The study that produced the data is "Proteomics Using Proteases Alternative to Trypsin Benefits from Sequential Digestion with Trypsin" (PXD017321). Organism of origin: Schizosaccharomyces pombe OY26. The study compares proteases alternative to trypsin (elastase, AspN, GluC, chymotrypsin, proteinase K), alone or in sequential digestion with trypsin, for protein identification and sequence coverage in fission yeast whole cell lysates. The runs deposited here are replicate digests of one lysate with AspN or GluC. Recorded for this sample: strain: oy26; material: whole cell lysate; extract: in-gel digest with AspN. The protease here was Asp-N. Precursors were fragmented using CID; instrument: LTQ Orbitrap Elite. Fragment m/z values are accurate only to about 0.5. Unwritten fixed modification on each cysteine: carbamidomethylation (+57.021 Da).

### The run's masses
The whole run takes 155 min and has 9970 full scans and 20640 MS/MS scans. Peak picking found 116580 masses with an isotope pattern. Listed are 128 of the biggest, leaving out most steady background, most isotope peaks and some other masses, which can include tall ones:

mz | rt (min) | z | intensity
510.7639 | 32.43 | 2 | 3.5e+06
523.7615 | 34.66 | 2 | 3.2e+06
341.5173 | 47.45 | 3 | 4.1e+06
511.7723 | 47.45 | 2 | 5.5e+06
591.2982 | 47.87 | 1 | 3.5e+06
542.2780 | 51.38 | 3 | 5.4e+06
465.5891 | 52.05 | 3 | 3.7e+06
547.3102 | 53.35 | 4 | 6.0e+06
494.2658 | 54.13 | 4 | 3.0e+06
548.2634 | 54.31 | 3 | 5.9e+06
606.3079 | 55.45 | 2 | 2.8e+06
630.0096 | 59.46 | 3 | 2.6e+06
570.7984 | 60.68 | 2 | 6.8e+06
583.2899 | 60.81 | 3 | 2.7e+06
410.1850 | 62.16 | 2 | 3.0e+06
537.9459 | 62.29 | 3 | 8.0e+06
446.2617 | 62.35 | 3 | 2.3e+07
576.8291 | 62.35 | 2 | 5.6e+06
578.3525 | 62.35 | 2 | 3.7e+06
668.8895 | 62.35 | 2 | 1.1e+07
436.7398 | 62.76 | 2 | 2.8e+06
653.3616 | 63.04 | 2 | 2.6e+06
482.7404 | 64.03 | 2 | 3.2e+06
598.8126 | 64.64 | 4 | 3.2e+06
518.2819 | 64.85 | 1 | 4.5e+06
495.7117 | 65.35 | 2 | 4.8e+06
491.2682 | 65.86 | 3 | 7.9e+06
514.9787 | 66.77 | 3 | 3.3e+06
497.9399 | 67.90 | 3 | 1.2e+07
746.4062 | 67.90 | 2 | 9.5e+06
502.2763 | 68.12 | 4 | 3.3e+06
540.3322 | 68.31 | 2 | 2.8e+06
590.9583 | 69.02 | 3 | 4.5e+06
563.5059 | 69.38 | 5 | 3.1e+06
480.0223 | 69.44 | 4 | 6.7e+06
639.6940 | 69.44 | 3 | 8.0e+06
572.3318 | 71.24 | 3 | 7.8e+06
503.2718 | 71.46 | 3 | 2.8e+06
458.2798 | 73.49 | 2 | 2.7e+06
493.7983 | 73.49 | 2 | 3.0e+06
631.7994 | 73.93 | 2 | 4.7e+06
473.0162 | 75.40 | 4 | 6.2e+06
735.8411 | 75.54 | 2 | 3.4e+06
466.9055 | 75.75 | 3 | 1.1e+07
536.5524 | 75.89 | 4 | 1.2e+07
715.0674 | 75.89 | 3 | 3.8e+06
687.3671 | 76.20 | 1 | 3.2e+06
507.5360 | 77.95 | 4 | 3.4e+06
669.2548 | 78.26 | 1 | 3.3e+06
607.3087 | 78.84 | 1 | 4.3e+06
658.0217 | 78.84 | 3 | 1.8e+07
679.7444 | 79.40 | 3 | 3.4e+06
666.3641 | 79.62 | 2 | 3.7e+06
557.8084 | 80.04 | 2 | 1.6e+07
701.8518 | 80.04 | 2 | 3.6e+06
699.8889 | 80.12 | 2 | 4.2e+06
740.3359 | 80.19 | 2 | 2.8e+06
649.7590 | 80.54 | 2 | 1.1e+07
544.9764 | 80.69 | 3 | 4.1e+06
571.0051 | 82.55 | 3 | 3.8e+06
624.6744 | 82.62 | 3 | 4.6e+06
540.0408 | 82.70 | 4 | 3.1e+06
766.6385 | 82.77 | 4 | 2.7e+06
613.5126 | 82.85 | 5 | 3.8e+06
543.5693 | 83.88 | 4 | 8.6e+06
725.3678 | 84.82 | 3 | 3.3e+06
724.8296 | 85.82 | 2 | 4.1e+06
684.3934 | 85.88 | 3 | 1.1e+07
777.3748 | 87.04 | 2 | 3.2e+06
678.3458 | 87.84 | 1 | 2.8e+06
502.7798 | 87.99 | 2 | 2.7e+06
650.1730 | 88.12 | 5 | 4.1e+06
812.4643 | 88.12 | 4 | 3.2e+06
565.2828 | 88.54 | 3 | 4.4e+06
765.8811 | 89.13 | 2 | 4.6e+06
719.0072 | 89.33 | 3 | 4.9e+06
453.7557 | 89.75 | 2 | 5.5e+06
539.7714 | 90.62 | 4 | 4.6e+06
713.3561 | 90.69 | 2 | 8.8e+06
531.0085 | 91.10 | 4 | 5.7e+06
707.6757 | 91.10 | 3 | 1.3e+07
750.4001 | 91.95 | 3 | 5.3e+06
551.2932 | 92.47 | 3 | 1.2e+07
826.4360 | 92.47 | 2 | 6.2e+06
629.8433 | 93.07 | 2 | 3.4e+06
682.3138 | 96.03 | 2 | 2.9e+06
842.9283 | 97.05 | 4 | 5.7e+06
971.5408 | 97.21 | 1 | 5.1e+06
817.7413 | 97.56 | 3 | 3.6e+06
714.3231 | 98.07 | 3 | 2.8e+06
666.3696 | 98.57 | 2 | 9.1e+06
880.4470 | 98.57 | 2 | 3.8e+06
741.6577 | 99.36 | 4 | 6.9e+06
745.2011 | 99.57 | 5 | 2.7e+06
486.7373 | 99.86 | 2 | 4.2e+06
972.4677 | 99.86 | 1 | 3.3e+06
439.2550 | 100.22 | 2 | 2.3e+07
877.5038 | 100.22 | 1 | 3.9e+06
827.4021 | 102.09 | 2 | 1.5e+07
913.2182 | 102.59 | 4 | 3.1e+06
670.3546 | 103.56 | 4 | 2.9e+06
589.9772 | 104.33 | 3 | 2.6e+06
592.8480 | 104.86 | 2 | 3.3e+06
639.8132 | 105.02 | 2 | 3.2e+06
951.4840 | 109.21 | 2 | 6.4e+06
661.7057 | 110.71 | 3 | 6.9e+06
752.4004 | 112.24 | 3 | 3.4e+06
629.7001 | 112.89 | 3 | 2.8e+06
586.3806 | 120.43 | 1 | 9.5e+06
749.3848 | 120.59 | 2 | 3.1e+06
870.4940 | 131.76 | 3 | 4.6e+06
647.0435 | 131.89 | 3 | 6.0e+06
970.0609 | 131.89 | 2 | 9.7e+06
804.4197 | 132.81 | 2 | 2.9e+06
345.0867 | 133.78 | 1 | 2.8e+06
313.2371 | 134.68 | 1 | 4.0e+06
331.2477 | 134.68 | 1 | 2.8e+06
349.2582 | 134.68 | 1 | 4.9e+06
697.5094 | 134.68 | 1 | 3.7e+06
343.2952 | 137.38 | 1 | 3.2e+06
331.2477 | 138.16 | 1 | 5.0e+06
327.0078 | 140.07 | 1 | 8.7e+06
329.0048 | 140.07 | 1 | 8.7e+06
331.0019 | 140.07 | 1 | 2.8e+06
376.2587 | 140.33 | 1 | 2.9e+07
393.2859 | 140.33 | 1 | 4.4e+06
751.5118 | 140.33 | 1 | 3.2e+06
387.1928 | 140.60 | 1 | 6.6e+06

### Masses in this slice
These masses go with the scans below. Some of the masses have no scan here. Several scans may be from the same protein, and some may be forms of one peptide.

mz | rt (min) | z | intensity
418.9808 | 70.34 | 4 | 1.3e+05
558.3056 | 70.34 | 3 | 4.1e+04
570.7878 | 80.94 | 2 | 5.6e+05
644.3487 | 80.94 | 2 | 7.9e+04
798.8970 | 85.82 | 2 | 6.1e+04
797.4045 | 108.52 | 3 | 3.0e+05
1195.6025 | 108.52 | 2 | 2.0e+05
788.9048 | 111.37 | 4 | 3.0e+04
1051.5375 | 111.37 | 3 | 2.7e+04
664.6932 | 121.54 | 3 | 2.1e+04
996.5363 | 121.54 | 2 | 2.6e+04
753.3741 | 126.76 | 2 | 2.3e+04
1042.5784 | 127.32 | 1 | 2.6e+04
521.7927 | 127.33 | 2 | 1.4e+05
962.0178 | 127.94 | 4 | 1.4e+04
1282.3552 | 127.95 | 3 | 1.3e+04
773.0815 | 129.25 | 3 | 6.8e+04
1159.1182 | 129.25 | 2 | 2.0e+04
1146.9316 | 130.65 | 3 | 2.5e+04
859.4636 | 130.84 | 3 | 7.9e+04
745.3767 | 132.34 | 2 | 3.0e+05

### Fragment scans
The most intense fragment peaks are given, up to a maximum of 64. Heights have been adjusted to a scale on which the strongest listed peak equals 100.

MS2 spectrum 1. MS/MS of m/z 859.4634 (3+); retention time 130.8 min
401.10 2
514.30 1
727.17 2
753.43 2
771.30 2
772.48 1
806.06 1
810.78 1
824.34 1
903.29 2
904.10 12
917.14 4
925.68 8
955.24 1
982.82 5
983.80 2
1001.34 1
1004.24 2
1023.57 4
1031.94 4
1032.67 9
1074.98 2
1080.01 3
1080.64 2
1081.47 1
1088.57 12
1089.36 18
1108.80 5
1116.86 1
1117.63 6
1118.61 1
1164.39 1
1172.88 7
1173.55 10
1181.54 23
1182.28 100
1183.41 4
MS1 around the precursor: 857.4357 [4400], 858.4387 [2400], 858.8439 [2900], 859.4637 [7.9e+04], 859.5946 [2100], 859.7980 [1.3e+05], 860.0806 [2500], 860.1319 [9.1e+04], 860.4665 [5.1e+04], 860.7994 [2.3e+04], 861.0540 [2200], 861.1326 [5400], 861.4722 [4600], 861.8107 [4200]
Best match: DTGSPISIPVGPGTLGRIMNVIGEPV (confidence 90%)
Protein: ATP synthase subunit beta, mitochondrial (atp2, P22068)
What each peak is:
401.10 2 none
514.30 1 none
727.17 2 none
753.43 2 none
771.30 2 b8
772.48 1 b8 isotope
806.06 1 none
810.78 1 none
824.34 1 none
903.29 2 none
904.10 12 none
917.14 4 none
925.68 8 b19^2
955.24 1 none
982.82 5 b20^2
983.80 2 none
1001.34 1 none
1004.24 2 none
1023.57 4 none
1031.94 4 b21^2
1032.67 9 none
1074.98 2 none
1080.01 3 none
1080.64 2 none
1081.47 1 none
1088.57 12 b22^2
1089.36 18 none
1108.80 5 none
1116.86 1 none
1117.63 6 none
1118.61 1 none
1164.39 1 none
1172.88 7 none
1173.55 10 b24-17^2
1181.54 23 b24^2
1182.28 100 none
1183.41 4 none

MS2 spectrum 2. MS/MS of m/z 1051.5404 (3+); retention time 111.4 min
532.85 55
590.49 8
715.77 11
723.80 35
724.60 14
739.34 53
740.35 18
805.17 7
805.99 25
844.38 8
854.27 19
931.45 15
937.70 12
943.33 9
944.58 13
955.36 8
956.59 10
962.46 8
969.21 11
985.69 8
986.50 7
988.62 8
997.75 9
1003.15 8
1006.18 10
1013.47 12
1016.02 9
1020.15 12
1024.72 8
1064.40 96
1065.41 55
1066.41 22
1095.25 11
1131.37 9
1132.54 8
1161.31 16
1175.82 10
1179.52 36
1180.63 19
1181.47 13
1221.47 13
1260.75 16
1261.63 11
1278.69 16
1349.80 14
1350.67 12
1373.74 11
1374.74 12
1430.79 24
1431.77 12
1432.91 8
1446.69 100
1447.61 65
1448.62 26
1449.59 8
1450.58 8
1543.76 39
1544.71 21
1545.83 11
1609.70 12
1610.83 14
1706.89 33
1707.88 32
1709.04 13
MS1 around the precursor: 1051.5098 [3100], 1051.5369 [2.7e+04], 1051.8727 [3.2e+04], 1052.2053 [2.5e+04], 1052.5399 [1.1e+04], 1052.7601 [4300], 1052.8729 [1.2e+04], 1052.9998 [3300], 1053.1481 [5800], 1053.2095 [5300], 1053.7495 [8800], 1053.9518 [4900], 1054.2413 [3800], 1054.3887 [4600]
Best match: DATTVLSRSISELGIYPAVDPLDSKSRMM (confidence 99%)
Protein: ATP synthase subunit beta, mitochondrial (atp2, P22068)
What each peak is:
532.85 55 y9^2
590.49 8 y10^2
715.77 11 b14^2
723.80 35 y13^2
724.60 14 none
739.34 53 y6
740.35 18 y6 isotope
805.17 7 y14^2
805.99 25 none
844.38 8 b8
854.27 19 y7 or b16^2
931.45 15 b9
937.70 12 none
943.33 9 none
944.58 13 none
955.36 8 none
956.59 10 none
962.46 8 none
969.21 11 none
985.69 8 none
986.50 7 none
988.62 8 none
997.75 9 none
1003.15 8 none
1006.18 10 none
1013.47 12 y28^3
1016.02 9 none
1020.15 12 none
1024.72 8 none
1064.40 96 y9
1065.41 55 y9 isotope
1066.41 22 none
1095.25 11 none
1131.37 9 none
1132.54 8 none
1161.31 16 none
1175.82 10 none
1179.52 36 y10
1180.63 19 y10 isotope
1181.47 13 none
1221.47 13 none
1260.75 16 b12
1261.63 11 b12 isotope
1278.69 16 y11
1349.80 14 y12 or b26-18^2
1350.67 12 none
1373.74 11 b13
1374.74 12 none
1430.79 24 b14
1431.77 12 b14 isotope
1432.91 8 none
1446.69 100 y13
1447.61 65 y13 isotope
1448.62 26 none
1449.59 8 none
1450.58 8 none
1543.76 39 b15
1544.71 21 b15 isotope
1545.83 11 none
1609.70 12 y14
1610.83 14 y14 isotope
1706.89 33 b16
1707.88 32 b16 isotope
1709.04 13 none

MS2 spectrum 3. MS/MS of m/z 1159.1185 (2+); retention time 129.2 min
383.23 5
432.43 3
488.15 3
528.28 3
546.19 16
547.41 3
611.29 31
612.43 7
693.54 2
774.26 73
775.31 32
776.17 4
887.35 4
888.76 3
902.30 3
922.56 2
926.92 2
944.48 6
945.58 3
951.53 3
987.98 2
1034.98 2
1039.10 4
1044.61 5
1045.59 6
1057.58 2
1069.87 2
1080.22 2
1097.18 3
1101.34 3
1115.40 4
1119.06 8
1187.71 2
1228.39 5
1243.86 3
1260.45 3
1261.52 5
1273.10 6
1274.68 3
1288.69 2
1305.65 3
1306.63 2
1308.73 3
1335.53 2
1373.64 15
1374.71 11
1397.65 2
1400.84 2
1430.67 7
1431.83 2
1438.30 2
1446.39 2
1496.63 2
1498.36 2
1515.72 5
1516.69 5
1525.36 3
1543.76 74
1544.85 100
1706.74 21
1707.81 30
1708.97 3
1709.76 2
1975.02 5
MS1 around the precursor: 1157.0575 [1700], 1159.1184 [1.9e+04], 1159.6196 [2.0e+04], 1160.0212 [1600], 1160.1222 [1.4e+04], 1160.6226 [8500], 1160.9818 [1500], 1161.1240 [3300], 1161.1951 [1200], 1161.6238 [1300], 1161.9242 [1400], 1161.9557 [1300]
Against scan 2, the neutral mass is about 835.38 Da lighter. Recurring here: scan 2's b12, b13, b14, b15 and b16. Shifted by that mass: scan 2's y13 to 611.29 (y6 here), y14 to 774.26 (y7 here).
Best match: DATTVLSRSISELGIYPAVDPL (confidence 90%)
Protein: ATP synthase subunit beta, mitochondrial (atp2, P22068)
What each peak is:
383.23 5 none
432.43 3 none
488.15 3 b5
528.28 3 none
546.19 16 none
547.41 3 none
611.29 31 y6
612.43 7 y6 isotope
693.54 2 none
774.26 73 y7
775.31 32 y7 isotope
776.17 4 none
887.35 4 y8
888.76 3 none
902.30 3 none
922.56 2 none
926.92 2 none
944.48 6 y9
945.58 3 y9 isotope
951.53 3 none
987.98 2 none
1034.98 2 none
1039.10 4 none
1044.61 5 b10
1045.59 6 none
1057.58 2 y10
1069.87 2 none
1080.22 2 none
1097.18 3 none
1101.34 3 none
1115.40 4 none
1119.06 8 none
1187.71 2 none
1228.39 5 none
1243.86 3 none
1260.45 3 b12
1261.52 5 none
1273.10 6 none
1274.68 3 none
1288.69 2 none
1305.65 3 none
1306.63 2 none
1308.73 3 none
1335.53 2 none
1373.64 15 b13
1374.71 11 b13 isotope
1397.65 2 none
1400.84 2 none
1430.67 7 b14
1431.83 2 b14 isotope
1438.30 2 none
1446.39 2 none
1496.63 2 none
1498.36 2 none
1515.72 5 a15
1516.69 5 none
1525.36 3 none
1543.76 74 b15
1544.85 100 none
1706.74 21 b16
1707.81 30 none
1708.97 3 none
1709.76 2 none
1975.02 5 none

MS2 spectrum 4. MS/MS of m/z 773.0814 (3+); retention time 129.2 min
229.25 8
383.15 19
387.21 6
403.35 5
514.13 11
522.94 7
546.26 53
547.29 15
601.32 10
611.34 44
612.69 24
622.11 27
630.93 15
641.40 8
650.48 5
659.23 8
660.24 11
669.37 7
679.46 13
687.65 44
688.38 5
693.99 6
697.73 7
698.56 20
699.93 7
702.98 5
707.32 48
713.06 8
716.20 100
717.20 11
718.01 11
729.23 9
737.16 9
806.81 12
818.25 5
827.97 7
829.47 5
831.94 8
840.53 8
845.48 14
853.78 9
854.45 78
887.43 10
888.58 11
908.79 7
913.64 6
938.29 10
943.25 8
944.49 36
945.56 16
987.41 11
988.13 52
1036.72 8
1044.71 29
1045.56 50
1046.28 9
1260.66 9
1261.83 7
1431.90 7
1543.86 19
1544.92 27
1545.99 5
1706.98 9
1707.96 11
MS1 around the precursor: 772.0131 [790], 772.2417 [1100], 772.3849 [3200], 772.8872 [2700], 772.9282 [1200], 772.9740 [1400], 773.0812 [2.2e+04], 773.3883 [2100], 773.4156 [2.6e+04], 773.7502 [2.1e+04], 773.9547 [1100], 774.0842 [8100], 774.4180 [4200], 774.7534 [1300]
The same neutral mass as scan 3, in a different charge state and at about the same time. The peaks in common include that scan's b10, b12, b15, b16, y6, y8 and y9.
Best match: DATTVLSRSISELGIYPAVDPL (confidence 99%)
Protein: ATP synthase subunit beta, mitochondrial (atp2, P22068)
What each peak is:
229.25 8 y2
383.15 19 none
387.21 6 none
403.35 5 none
514.13 11 y5
522.94 7 b10^2
546.26 53 none
547.29 15 none
601.32 10 b6
611.34 44 y6
612.69 24 none
622.11 27 b12-18^2
630.93 15 b12^2
641.40 8 none
650.48 5 none
659.23 8 none
660.24 11 none
669.37 7 none
679.46 13 none
687.65 44 b13^2
688.38 5 b7
693.99 6 none
697.73 7 none
698.56 20 none
699.93 7 none
702.98 5 none
707.32 48 b14-18^2 or b14-17^2
713.06 8 none
716.20 100 b14^2
717.20 11 none
718.01 11 none
729.23 9 none
737.16 9 none
806.81 12 none
818.25 5 none
827.97 7 none
829.47 5 none
831.94 8 none
840.53 8 none
845.48 14 none
853.78 9 none
854.45 78 b16^2
887.43 10 y8
888.58 11 none
908.79 7 none
913.64 6 b9-18
938.29 10 b18^2
943.25 8 none
944.49 36 y9
945.56 16 y9 isotope
987.41 11 b19^2
988.13 52 none
1036.72 8 none
1044.71 29 b10
1045.56 50 none
1046.28 9 none
1260.66 9 b12
1261.83 7 b12 isotope
1431.90 7 none
1543.86 19 b15
1544.92 27 none
1545.99 5 none
1706.98 9 b16
1707.96 11 b16 isotope

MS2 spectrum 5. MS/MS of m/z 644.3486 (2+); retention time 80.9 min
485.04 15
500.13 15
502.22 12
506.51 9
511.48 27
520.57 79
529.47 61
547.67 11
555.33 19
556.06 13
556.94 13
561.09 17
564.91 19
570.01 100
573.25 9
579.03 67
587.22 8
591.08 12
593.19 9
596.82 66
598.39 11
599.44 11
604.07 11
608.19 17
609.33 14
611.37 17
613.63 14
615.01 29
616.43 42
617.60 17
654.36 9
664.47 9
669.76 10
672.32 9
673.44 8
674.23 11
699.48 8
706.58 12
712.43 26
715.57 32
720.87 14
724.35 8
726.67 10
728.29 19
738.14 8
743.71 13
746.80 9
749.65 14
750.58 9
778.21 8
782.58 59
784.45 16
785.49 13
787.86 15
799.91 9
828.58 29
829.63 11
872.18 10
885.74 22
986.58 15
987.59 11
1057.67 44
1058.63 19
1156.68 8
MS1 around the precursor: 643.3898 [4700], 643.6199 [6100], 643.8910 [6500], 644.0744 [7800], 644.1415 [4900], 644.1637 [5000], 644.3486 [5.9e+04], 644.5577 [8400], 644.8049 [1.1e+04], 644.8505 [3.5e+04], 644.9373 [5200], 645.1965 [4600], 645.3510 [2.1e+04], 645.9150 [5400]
Best match: DGTEGLVRGTAVI (confidence 99%)
Protein: ATP synthase subunit beta, mitochondrial (atp2, P22068)
What each peak is:
485.04 15 none
500.13 15 none
502.22 12 none
506.51 9 none
511.48 27 none
520.57 79 none
529.47 61 b11^2
547.67 11 none
555.33 19 b6-18
556.06 13 none
556.94 13 none
561.09 17 none
564.91 19 none
570.01 100 none
573.25 9 b6
579.03 67 b12^2
587.22 8 none
591.08 12 none
593.19 9 none
596.82 66 none
598.39 11 none
599.44 11 none
604.07 11 none
608.19 17 none
609.33 14 none
611.37 17 none
613.63 14 none
615.01 29 none
616.43 42 y6
617.60 17 y6 isotope
654.36 9 b7-18
664.47 9 none
669.76 10 none
672.32 9 b7
673.44 8 none
674.23 11 none
699.48 8 none
706.58 12 none
712.43 26 none
715.57 32 y7
720.87 14 none
724.35 8 none
726.67 10 none
728.29 19 none
738.14 8 none
743.71 13 none
746.80 9 none
749.65 14 none
750.58 9 none
778.21 8 none
782.58 59 none
784.45 16 none
785.49 13 none
787.86 15 none
799.91 9 none
828.58 29 b8 or y8
829.63 11 none
872.18 10 none
885.74 22 y9
986.58 15 b10
987.59 11 b10 isotope
1057.67 44 b11
1058.63 19 b11 isotope
1156.68 8 b12

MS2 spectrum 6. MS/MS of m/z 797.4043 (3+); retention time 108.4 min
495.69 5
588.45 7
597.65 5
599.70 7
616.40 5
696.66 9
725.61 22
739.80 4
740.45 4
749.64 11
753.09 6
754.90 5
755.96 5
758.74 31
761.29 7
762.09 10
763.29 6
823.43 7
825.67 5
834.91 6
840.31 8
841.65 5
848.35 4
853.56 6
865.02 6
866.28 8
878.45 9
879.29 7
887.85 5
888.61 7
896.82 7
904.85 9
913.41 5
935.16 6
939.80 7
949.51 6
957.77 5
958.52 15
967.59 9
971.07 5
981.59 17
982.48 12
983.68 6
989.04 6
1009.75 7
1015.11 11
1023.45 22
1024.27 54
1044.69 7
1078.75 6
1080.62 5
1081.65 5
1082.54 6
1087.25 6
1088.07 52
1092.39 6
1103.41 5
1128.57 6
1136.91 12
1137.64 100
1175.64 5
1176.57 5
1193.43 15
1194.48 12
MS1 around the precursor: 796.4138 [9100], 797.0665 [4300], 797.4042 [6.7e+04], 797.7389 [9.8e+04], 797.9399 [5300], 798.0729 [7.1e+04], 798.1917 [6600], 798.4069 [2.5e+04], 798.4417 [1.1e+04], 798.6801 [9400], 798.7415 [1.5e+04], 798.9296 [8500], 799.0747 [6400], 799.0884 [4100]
Best match: DAPSFEEQSTTPEILETGIKVV (confidence 90%)
Protein: ATP synthase subunit beta, mitochondrial (atp2, P22068)
What each peak is:
495.69 5 none
588.45 7 none
597.65 5 none
599.70 7 none
616.40 5 y6
696.66 9 none
725.61 22 none
739.80 4 none
740.45 4 none
749.64 11 none
753.09 6 none
754.90 5 none
755.96 5 none
758.74 31 none
761.29 7 none
762.09 10 none
763.29 6 none
823.43 7 none
825.67 5 none
834.91 6 none
840.31 8 none
841.65 5 none
848.35 4 none
853.56 6 none
865.02 6 none
866.28 8 none
878.45 9 none
879.29 7 none
887.85 5 none
888.61 7 none
896.82 7 none
904.85 9 none
913.41 5 none
935.16 6 none
939.80 7 none
949.51 6 none
957.77 5 none
958.52 15 none
967.59 9 none
971.07 5 none
981.59 17 none
982.48 12 none
983.68 6 none
989.04 6 none
1009.75 7 none
1015.11 11 none
1023.45 22 b19^2
1024.27 54 none
1044.69 7 none
1078.75 6 none
1080.62 5 none
1081.65 5 none
1082.54 6 none
1087.25 6 none
1088.07 52 none
1092.39 6 b10
1103.41 5 none
1128.57 6 none
1136.91 12 b21^2
1137.64 100 none
1175.64 5 none
1176.57 5 none
1193.43 15 b11
1194.48 12 b11 isotope

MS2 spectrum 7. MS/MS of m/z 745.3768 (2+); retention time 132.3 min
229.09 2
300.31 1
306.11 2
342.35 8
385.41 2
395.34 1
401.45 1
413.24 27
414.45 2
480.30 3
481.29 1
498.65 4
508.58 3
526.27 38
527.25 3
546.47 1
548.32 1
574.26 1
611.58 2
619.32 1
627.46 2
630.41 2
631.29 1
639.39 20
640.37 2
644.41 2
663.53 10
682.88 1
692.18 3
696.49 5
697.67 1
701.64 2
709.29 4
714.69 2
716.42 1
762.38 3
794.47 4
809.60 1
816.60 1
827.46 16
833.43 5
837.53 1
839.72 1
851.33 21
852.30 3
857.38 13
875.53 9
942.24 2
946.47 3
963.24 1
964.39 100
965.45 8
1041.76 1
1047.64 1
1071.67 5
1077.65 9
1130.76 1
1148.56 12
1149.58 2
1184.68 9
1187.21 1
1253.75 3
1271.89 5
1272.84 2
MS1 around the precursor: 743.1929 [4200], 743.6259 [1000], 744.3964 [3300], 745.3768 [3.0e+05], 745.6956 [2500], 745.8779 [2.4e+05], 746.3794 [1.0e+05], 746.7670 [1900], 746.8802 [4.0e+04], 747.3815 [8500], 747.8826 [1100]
Best match: DIIAILGMDELSEA (confidence 99%)
Protein: ATP synthase subunit beta, mitochondrial (atp2, P22068)
What each peak is:
229.09 2 none
300.31 1 none
306.11 2 none
342.35 8 b3
385.41 2 none
395.34 1 none
401.45 1 none
413.24 27 b4
414.45 2 none
480.30 3 none
481.29 1 none
498.65 4 none
508.58 3 b5-18
526.27 38 b5
527.25 3 b5 isotope
546.47 1 none
548.32 1 none
574.26 1 none
611.58 2 none
619.32 1 none
627.46 2 none
630.41 2 none
631.29 1 none
639.39 20 b6
640.37 2 b6 isotope
644.41 2 none
663.53 10 y6
682.88 1 none
692.18 3 none
696.49 5 b7
697.67 1 b7 isotope
701.64 2 none
709.29 4 none
714.69 2 none
716.42 1 none
762.38 3 none
794.47 4 y7
809.60 1 none
816.60 1 none
827.46 16 b8
833.43 5 y8-18
837.53 1 none
839.72 1 none
851.33 21 y8
852.30 3 y8 isotope
857.38 13 none
875.53 9 none
942.24 2 none
946.47 3 y9-18
963.24 1 none
964.39 100 y9
965.45 8 y9 isotope
1041.76 1 none
1047.64 1 none
1071.67 5 b10
1077.65 9 y10
1130.76 1 none
1148.56 12 y11
1149.58 2 y11 isotope
1184.68 9 b11
1187.21 1 none
1253.75 3 b12-18
1271.89 5 b12
1272.84 2 b12 isotope

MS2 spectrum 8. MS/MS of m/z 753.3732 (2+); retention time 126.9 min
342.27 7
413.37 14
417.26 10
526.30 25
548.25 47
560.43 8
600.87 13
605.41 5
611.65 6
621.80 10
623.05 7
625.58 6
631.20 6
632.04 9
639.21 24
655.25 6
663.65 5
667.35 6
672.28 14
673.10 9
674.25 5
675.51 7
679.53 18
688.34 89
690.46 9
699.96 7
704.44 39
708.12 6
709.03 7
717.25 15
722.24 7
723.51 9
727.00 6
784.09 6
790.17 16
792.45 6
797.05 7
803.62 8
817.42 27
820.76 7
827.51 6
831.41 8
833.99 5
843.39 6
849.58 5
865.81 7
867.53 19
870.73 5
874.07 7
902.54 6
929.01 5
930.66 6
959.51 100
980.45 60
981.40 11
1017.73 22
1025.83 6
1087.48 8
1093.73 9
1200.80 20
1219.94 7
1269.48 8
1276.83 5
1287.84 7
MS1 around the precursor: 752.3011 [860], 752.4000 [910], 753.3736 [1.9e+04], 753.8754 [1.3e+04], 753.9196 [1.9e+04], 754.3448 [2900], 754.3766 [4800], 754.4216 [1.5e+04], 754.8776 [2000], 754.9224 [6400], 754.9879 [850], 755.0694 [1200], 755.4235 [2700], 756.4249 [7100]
Relative to scan 7, this peptide measures about 15.99 Da heavier. The peaks in common include scan 7's b3, b4 and b5. Moved by the same mass: scan 7's b8 to 843.39, b10 to 1087.48, b11 to 1200.80, b12 to 1287.84, y8 to 867.53.
Best match: DIIAILGM(ox)DELSEA (confidence 99%)
Protein: ATP synthase subunit beta, mitochondrial (atp2, P22068)
What each peak is:
342.27 7 b3
413.37 14 b4
417.26 10 none
526.30 25 b5
548.25 47 y5
560.43 8 none
600.87 13 none
605.41 5 none
611.65 6 none
621.80 10 none
623.05 7 none
625.58 6 none
631.20 6 none
632.04 9 none
639.21 24 none
655.25 6 none
663.65 5 none
667.35 6 none
672.28 14 none
673.10 9 none
674.25 5 none
675.51 7 none
679.53 18 none
688.34 89 none
690.46 9 none
699.96 7 none
704.44 39 none
708.12 6 none
709.03 7 none
717.25 15 none
722.24 7 none
723.51 9 none
727.00 6 none
784.09 6 none
790.17 16 none
792.45 6 y7-18
797.05 7 none
803.62 8 none
817.42 27 none
820.76 7 none
827.51 6 none
831.41 8 none
833.99 5 none
843.39 6 b8
849.58 5 none
865.81 7 none
867.53 19 y8
870.73 5 none
874.07 7 none
902.54 6 none
929.01 5 none
930.66 6 a9
959.51 100 none
980.45 60 y9
981.40 11 y9 isotope
1017.73 22 none
1025.83 6 none
1087.48 8 b10
1093.73 9 y10
1200.80 20 b11
1219.94 7 none
1269.48 8 none
1276.83 5 none
1287.84 7 b12

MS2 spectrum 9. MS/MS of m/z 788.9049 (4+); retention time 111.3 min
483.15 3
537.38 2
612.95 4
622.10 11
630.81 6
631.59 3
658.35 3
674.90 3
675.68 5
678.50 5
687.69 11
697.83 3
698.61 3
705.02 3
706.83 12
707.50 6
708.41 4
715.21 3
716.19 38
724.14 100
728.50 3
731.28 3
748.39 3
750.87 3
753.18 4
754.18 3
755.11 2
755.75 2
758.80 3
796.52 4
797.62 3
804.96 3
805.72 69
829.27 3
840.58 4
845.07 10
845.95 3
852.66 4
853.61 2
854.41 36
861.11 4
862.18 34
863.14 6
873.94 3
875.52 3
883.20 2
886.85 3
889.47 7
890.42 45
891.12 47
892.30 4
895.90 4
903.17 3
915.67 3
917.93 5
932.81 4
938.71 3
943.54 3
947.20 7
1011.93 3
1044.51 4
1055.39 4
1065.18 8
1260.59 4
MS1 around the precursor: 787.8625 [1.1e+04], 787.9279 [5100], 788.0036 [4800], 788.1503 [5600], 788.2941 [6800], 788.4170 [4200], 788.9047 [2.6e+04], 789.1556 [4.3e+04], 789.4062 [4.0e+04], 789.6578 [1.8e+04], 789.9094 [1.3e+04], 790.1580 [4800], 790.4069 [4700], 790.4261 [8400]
Against scan 4, the neutral mass is about 835.37 Da heavier. Shared peaks include that scan's b10, b13^2 and b14^2.
Best match: DATTVLSRSISELGIYPAVDPLDSKSRMM (confidence 90%)
Protein: ATP synthase subunit beta, mitochondrial (atp2, P22068)
What each peak is:
483.15 3 none
537.38 2 none
612.95 4 none
622.10 11 b12-18^2
630.81 6 none
631.59 3 none
658.35 3 none
674.90 3 none
675.68 5 none
678.50 5 none
687.69 11 b13^2
697.83 3 none
698.61 3 none
705.02 3 none
706.83 12 b14-18^2
707.50 6 none
708.41 4 none
715.21 3 none
716.19 38 b14^2
724.14 100 y13^2
728.50 3 none
731.28 3 none
748.39 3 none
750.87 3 none
753.18 4 none
754.18 3 none
755.11 2 none
755.75 2 none
758.80 3 none
796.52 4 none
797.62 3 none
804.96 3 none
805.72 69 y14^2
829.27 3 none
840.58 4 none
845.07 10 b16-18^2
845.95 3 none
852.66 4 none
853.61 2 none
854.41 36 y7
861.11 4 none
862.18 34 y15^2
863.14 6 none
873.94 3 none
875.52 3 none
883.20 2 none
886.85 3 none
889.47 7 none
890.42 45 y16^2
891.12 47 none
892.30 4 none
895.90 4 none
903.17 3 none
915.67 3 none
917.93 5 none
932.81 4 none
938.71 3 none
943.54 3 none
947.20 7 none
1011.93 3 none
1044.51 4 b10
1055.39 4 none
1065.18 8 none
1260.59 4 none

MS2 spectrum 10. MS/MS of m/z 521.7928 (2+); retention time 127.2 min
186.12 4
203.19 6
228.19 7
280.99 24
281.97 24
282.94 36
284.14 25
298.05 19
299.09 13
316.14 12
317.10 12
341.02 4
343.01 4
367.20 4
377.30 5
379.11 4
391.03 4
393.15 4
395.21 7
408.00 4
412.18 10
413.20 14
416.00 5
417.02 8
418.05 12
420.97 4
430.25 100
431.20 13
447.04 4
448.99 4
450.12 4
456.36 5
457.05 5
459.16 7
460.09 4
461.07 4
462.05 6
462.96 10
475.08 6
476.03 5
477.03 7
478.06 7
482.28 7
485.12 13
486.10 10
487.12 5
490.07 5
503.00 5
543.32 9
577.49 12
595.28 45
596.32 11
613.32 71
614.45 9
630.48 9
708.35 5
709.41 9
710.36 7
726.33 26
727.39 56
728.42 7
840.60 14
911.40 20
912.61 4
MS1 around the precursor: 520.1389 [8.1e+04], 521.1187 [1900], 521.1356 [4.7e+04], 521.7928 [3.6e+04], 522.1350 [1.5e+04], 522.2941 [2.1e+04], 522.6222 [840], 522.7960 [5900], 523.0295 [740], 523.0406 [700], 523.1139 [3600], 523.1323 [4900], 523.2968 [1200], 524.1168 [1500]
Best match: DSLPSILNAL (confidence 99%)
Protein: ATP synthase subunit beta, mitochondrial (atp2, P22068)
What each peak is:
186.12 4 none
203.19 6 none
228.19 7 none
280.99 24 none
281.97 24 none
282.94 36 none
284.14 25 none
298.05 19 b3-18
299.09 13 none
316.14 12 b3
317.10 12 y3
341.02 4 none
343.01 4 none
367.20 4 none
377.30 5 none
379.11 4 none
391.03 4 none
393.15 4 none
395.21 7 b4-18
408.00 4 none
412.18 10 y4-18
413.20 14 b4
416.00 5 none
417.02 8 none
418.05 12 none
420.97 4 none
430.25 100 y4
431.20 13 y4 isotope
447.04 4 none
448.99 4 none
450.12 4 none
456.36 5 none
457.05 5 none
459.16 7 none
460.09 4 none
461.07 4 none
462.05 6 none
462.96 10 none
475.08 6 none
476.03 5 none
477.03 7 none
478.06 7 none
482.28 7 b5-18
485.12 13 none
486.10 10 none
487.12 5 none
490.07 5 none
503.00 5 none
543.32 9 y5
577.49 12 none
595.28 45 b6-18
596.32 11 b6-18 isotope
613.32 71 b6
614.45 9 b6 isotope
630.48 9 y6
708.35 5 b7-18
709.41 9 none
710.36 7 none
726.33 26 b7
727.39 56 y7
728.42 7 y7 isotope
840.60 14 y8
911.40 20 b9
912.61 4 none

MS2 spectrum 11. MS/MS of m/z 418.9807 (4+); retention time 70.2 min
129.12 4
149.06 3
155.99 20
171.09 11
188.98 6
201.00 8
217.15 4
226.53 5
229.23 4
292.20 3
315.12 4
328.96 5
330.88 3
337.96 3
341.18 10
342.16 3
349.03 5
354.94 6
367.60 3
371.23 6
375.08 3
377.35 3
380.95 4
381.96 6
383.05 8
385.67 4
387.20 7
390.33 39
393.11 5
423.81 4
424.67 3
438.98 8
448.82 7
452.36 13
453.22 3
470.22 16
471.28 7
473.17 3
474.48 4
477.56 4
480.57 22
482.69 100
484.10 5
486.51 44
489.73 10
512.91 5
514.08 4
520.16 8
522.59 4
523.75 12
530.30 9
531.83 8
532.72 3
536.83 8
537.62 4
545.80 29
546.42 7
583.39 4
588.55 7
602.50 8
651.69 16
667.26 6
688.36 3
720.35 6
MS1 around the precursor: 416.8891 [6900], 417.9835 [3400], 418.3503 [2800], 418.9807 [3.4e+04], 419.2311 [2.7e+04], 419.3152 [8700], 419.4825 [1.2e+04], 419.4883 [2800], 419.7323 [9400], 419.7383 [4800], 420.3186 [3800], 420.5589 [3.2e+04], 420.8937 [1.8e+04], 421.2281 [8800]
Best match: DTIRSFKEILEGKH (confidence 99%)
Protein: ATP synthase subunit beta, mitochondrial (atp2, P22068)
What each peak is:
129.12 4 none
149.06 3 none
155.99 20 y1
171.09 11 y3^2
188.98 6 none
201.00 8 none
217.15 4 b2
226.53 5 none
229.23 4 none
292.20 3 none
315.12 4 none
328.96 5 none
330.88 3 none
337.96 3 none
341.18 10 y3
342.16 3 none
349.03 5 none
354.94 6 none
367.60 3 none
371.23 6 none
375.08 3 none
377.35 3 none
380.95 4 none
381.96 6 none
383.05 8 none
385.67 4 none
387.20 7 none
390.33 39 none
393.11 5 none
423.81 4 none
424.67 3 none
438.98 8 none
448.82 7 none
452.36 13 y4-18
453.22 3 none
470.22 16 y4
471.28 7 none
473.17 3 none
474.48 4 none
477.56 4 none
480.57 22 none
482.69 100 none
484.10 5 none
486.51 44 y12^3 or b4
489.73 10 b8^2
512.91 5 none
514.08 4 none
520.16 8 y13^3
522.59 4 none
523.75 12 none
530.30 9 none
531.83 8 none
532.72 3 none
536.83 8 b9-18^2
537.62 4 none
545.80 29 b9^2
546.42 7 none
583.39 4 y5
588.55 7 none
602.50 8 none
651.69 16 none
667.26 6 none
688.36 3 none
720.35 6 b6

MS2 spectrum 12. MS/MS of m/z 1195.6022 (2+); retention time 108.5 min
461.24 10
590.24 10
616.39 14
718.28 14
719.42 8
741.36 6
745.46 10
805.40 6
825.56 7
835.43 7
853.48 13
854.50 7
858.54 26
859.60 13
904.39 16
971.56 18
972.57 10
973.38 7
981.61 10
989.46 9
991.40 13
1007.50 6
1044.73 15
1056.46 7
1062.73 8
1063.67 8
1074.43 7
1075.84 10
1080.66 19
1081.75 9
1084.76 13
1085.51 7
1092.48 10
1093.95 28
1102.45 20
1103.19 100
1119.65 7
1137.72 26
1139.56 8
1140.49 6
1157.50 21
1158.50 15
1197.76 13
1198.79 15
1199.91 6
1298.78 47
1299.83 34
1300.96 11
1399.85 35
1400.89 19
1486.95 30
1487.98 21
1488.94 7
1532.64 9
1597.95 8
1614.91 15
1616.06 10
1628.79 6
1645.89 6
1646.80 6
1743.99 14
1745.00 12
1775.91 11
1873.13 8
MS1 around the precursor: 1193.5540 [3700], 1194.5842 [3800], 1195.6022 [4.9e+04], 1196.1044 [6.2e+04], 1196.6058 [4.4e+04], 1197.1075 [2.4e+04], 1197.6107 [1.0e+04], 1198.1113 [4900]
Best match: DAPSFEEQSTTPEILETGIKVV (confidence 99%)
Protein: ATP synthase subunit beta, mitochondrial (atp2, P22068)
What each peak is:
461.24 10 none
590.24 10 none
616.39 14 y6
718.28 14 none
719.42 8 none
741.36 6 none
745.46 10 y7
805.40 6 none
825.56 7 none
835.43 7 none
853.48 13 none
854.50 7 none
858.54 26 y8
859.60 13 y8 isotope
904.39 16 b8
971.56 18 y9
972.57 10 y9 isotope
973.38 7 none
981.61 10 none
989.46 9 none
991.40 13 b9
1007.50 6 none
1044.73 15 none
1056.46 7 none
1062.73 8 none
1063.67 8 none
1074.43 7 b10-18
1075.84 10 none
1080.66 19 none
1081.75 9 none
1084.76 13 none
1085.51 7 none
1092.48 10 b10
1093.95 28 none
1102.45 20 none
1103.19 100 none
1119.65 7 none
1137.72 26 none
1139.56 8 none
1140.49 6 none
1157.50 21 none
1158.50 15 none
1197.76 13 y11
1198.79 15 none
1199.91 6 none
1298.78 47 y12
1299.83 34 y12 isotope
1300.96 11 none
1399.85 35 y13
1400.89 19 y13 isotope
1486.95 30 y14
1487.98 21 y14 isotope
1488.94 7 none
1532.64 9 b14
1597.95 8 y15-17
1614.91 15 y15
1616.06 10 y15 isotope
1628.79 6 b15-17
1645.89 6 b15
1646.80 6 b15 isotope
1743.99 14 y16
1745.00 12 y16 isotope
1775.91 11 none
1873.13 8 y17

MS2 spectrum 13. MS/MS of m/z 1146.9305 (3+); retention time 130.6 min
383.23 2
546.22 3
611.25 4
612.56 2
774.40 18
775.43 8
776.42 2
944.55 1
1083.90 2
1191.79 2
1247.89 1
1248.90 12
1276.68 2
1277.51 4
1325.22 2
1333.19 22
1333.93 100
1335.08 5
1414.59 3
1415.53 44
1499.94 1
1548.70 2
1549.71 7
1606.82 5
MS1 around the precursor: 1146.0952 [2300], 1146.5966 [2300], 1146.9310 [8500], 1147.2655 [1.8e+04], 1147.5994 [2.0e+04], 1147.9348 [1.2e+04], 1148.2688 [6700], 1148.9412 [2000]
Relative to scan 3, this peptide measures about 1121.55 Da heavier. Recurring here: that scan's y6, y7 and y9.
Best match: DPAPATTFAHLDATTVLSRSISELGIYPAVDPL (confidence 60%); or something else (confidence 40%)
Protein: ATP synthase subunit beta, mitochondrial (atp2, P22068), if the peptide is right
What each peak is:
383.23 2 none
546.22 3 none
611.25 4 y6
612.56 2 none
774.40 18 y7
775.43 8 y7 isotope
776.42 2 none
944.55 1 y9
1083.90 2 b21^2
1191.79 2 b23^2
1247.89 1 none
1248.90 12 none
1276.68 2 none
1277.51 4 none
1325.22 2 none
1333.19 22 b26^2
1333.93 100 none
1335.08 5 none
1414.59 3 b27^2
1415.53 44 none
1499.94 1 none
1548.70 2 b30^2
1549.71 7 none
1606.82 5 none

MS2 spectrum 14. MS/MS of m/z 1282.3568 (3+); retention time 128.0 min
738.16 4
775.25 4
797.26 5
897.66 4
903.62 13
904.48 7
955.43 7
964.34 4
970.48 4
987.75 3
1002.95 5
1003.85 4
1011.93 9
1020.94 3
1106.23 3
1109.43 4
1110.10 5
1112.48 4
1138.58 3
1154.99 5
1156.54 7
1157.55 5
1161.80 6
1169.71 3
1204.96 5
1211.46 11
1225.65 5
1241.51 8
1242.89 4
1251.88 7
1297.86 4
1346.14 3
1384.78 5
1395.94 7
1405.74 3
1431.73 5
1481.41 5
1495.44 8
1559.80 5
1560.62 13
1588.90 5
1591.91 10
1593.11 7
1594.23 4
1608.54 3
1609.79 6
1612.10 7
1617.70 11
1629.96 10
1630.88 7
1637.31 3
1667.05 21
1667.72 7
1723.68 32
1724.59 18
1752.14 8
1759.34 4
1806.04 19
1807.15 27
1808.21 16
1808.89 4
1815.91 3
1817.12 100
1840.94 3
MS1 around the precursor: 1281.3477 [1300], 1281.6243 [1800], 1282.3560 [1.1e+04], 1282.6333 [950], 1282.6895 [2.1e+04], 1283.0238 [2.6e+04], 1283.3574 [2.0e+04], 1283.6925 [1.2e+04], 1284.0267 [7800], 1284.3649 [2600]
Best match: DGTEGLVRGTAVIDTGSPISIPVGPGTLGRIMNVIGEPV (confidence 90%)
Protein: ATP synthase subunit beta, mitochondrial (atp2, P22068)
What each peak is:
738.16 4 none
775.25 4 none
797.26 5 none
897.66 4 none
903.62 13 y18^2
904.48 7 none
955.43 7 none
964.34 4 none
970.48 4 none
987.75 3 none
1002.95 5 none
1003.85 4 none
1011.93 9 b21-18^2 or b21-17^2
1020.94 3 none
1106.23 3 none
1109.43 4 none
1110.10 5 none
1112.48 4 none
1138.58 3 none
1154.99 5 none
1156.54 7 b12
1157.55 5 b12 isotope
1161.80 6 none
1169.71 3 none
1204.96 5 none
1211.46 11 b37^3
1225.65 5 none
1241.51 8 none
1242.89 4 none
1251.88 7 none
1297.86 4 y12
1346.14 3 none
1384.78 5 b14
1395.94 7 none
1405.74 3 none
1431.73 5 none
1481.41 5 none
1495.44 8 none
1559.80 5 b32^2
1560.62 13 none
1588.90 5 none
1591.91 10 y16-18
1593.11 7 y16-18 isotope
1594.23 4 none
1608.54 3 none
1609.79 6 y16
1612.10 7 none
1617.70 11 none
1629.96 10 b17
1630.88 7 b17 isotope
1637.31 3 none
1667.05 21 none
1667.72 7 none
1723.68 32 none
1724.59 18 none
1752.14 8 none
1759.34 4 none
1806.04 19 y18
1807.15 27 b37-18^2
1808.21 16 none
1808.89 4 none
1815.91 3 b37^2
1817.12 100 none
1840.94 3 none

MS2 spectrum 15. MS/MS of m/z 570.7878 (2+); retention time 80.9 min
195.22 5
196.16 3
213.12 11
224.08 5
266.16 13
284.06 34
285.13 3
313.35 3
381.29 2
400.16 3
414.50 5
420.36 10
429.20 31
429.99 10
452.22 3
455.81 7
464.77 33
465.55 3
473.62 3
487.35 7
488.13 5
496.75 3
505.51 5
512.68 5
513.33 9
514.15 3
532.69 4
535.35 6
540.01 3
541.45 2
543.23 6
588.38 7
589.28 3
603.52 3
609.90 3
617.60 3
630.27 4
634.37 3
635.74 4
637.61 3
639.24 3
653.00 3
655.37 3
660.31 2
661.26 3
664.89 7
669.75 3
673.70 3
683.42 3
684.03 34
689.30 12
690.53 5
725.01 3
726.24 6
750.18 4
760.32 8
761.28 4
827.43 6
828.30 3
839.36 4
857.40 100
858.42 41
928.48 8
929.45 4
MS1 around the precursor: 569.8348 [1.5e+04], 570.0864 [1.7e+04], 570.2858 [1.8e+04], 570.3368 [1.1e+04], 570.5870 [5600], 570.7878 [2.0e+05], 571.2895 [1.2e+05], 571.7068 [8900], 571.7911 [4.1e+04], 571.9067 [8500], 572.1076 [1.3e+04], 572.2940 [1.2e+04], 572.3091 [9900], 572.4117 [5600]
Best match: DPAPATTFAHL (confidence 99%)
Protein: ATP synthase subunit beta, mitochondrial (atp2, P22068)
What each peak is:
195.22 5 none
196.16 3 none
213.12 11 b2
224.08 5 none
266.16 13 b3-18
284.06 34 b3
285.13 3 none
313.35 3 none
381.29 2 none
400.16 3 none
414.50 5 none
420.36 10 y8-18^2
429.20 31 y8^2
429.99 10 none
452.22 3 b5
455.81 7 none
464.77 33 y9^2
465.55 3 none
473.62 3 none
487.35 7 y4
488.13 5 none
496.75 3 none
505.51 5 none
512.68 5 none
513.33 9 y10^2
514.15 3 none
532.69 4 none
535.35 6 none
540.01 3 none
541.45 2 none
543.23 6 none
588.38 7 y5
589.28 3 y5 isotope
603.52 3 none
609.90 3 none
617.60 3 none
630.27 4 none
634.37 3 none
635.74 4 none
637.61 3 none
639.24 3 none
653.00 3 none
655.37 3 none
660.31 2 none
661.26 3 none
664.89 7 none
669.75 3 none
673.70 3 none
683.42 3 none
684.03 34 none
689.30 12 y6
690.53 5 none
725.01 3 none
726.24 6 none
750.18 4 none
760.32 8 y7
761.28 4 y7 isotope
827.43 6 none
828.30 3 none
839.36 4 none
857.40 100 y8
858.42 41 y8 isotope
928.48 8 y9
929.45 4 y9 isotope

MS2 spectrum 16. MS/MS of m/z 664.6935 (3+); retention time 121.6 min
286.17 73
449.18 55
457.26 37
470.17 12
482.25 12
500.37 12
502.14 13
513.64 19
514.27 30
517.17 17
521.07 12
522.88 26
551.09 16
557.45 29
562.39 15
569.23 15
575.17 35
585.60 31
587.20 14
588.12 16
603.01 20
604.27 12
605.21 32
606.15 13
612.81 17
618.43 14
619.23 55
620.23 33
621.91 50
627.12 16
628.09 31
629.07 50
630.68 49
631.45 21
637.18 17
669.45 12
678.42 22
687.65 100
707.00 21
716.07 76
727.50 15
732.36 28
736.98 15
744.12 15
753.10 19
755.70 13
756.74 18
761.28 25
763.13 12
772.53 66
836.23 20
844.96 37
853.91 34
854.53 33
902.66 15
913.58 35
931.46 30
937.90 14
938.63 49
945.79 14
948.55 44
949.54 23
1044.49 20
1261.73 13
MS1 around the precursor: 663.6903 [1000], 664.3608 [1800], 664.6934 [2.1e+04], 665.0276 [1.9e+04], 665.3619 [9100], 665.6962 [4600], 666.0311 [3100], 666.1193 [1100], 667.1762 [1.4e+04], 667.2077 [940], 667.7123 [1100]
Relative to scan 4, this peptide measures about 325.16 Da lighter. Recurring here: scan 4's b10, b10^2, b12^2, b13^2, b14^2 and b18^2. Moved by the same mass: scan 4's y6 to 286.17 (y3 here), y8 to 562.39 (y5 here), y9 to 619.23 (y6 here).
Best match: DATTVLSRSISELGIYPAV (confidence 99%)
Protein: ATP synthase subunit beta, mitochondrial (atp2, P22068)
What each peak is:
286.17 73 y3
449.18 55 y4
457.26 37 b9-18^2
470.17 12 b5-18
482.25 12 none
500.37 12 none
502.14 13 none
513.64 19 none
514.27 30 none
517.17 17 none
521.07 12 none
522.88 26 b10^2
551.09 16 none
557.45 29 b11-18^2
562.39 15 y5
569.23 15 none
575.17 35 none
585.60 31 none
587.20 14 none
588.12 16 none
603.01 20 none
604.27 12 none
605.21 32 none
606.15 13 none
612.81 17 none
618.43 14 none
619.23 55 y6
620.23 33 none
621.91 50 b12-18^2
627.12 16 none
628.09 31 none
629.07 50 none
630.68 49 b12^2
631.45 21 none
637.18 17 none
669.45 12 none
678.42 22 b13-18^2
687.65 100 b13^2
707.00 21 b14-18^2
716.07 76 b14^2
727.50 15 none
732.36 28 y7
736.98 15 none
744.12 15 none
753.10 19 y14^2
755.70 13 none
756.74 18 none
761.28 25 none
763.13 12 none
772.53 66 b15^2
836.23 20 none
844.96 37 none
853.91 34 b16^2
854.53 33 none
902.66 15 b17^2
913.58 35 none
931.46 30 b9
937.90 14 b18^2
938.63 49 none
945.79 14 none
948.55 44 y9
949.54 23 y9 isotope
1044.49 20 b10
1261.73 13 none

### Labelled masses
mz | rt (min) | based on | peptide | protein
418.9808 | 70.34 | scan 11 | DTIRSFKEILEGKH | atp2
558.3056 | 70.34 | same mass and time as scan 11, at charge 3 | DTIRSFKEILEGKH | atp2
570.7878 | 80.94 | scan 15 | DPAPATTFAHL | atp2
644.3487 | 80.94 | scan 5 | DGTEGLVRGTAVI | atp2
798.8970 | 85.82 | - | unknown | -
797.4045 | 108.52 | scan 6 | DAPSFEEQSTTPEILETGIKVV | atp2
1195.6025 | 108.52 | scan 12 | DAPSFEEQSTTPEILETGIKVV | atp2
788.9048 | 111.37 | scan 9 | DATTVLSRSISELGIYPAVDPLDSKSRMM | atp2
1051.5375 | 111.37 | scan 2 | DATTVLSRSISELGIYPAVDPLDSKSRMM | atp2
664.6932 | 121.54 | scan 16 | DATTVLSRSISELGIYPAV | atp2
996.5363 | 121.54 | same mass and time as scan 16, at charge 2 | DATTVLSRSISELGIYPAV | atp2
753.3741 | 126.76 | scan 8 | DIIAILGM(ox)DELSEA | atp2
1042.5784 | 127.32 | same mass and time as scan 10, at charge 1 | DSLPSILNAL | atp2
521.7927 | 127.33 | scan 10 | DSLPSILNAL | atp2
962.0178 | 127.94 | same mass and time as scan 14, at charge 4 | DGTEGLVRGTAVIDTGSPISIPVGPGTLGRIMNVIGEPV | atp2
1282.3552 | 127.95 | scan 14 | DGTEGLVRGTAVIDTGSPISIPVGPGTLGRIMNVIGEPV | atp2
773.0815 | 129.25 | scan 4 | DATTVLSRSISELGIYPAVDPL | atp2
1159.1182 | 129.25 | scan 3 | DATTVLSRSISELGIYPAVDPL | atp2
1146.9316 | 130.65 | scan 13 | DPAPATTFAHLDATTVLSRSISELGIYPAVDPL (uncertain) | atp2, if the peptide is right
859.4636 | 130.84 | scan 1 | DTGSPISIPVGPGTLGRIMNVIGEPV | atp2
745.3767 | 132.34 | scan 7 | DIIAILGMDELSEA | atp2

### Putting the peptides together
- Scans 1, 2, 3, 4, 5, 6, 7, 8, 9, 10, 11, 12, 14, 15 and 16: 11 peptides of ATP synthase subunit beta, mitochondrial (atp2, P22068). These scans cover residues 73-82, 111-149, 166-187, 365-404, 432-445 and 482-495 of its 525 residues. Scan 13 may belong here too.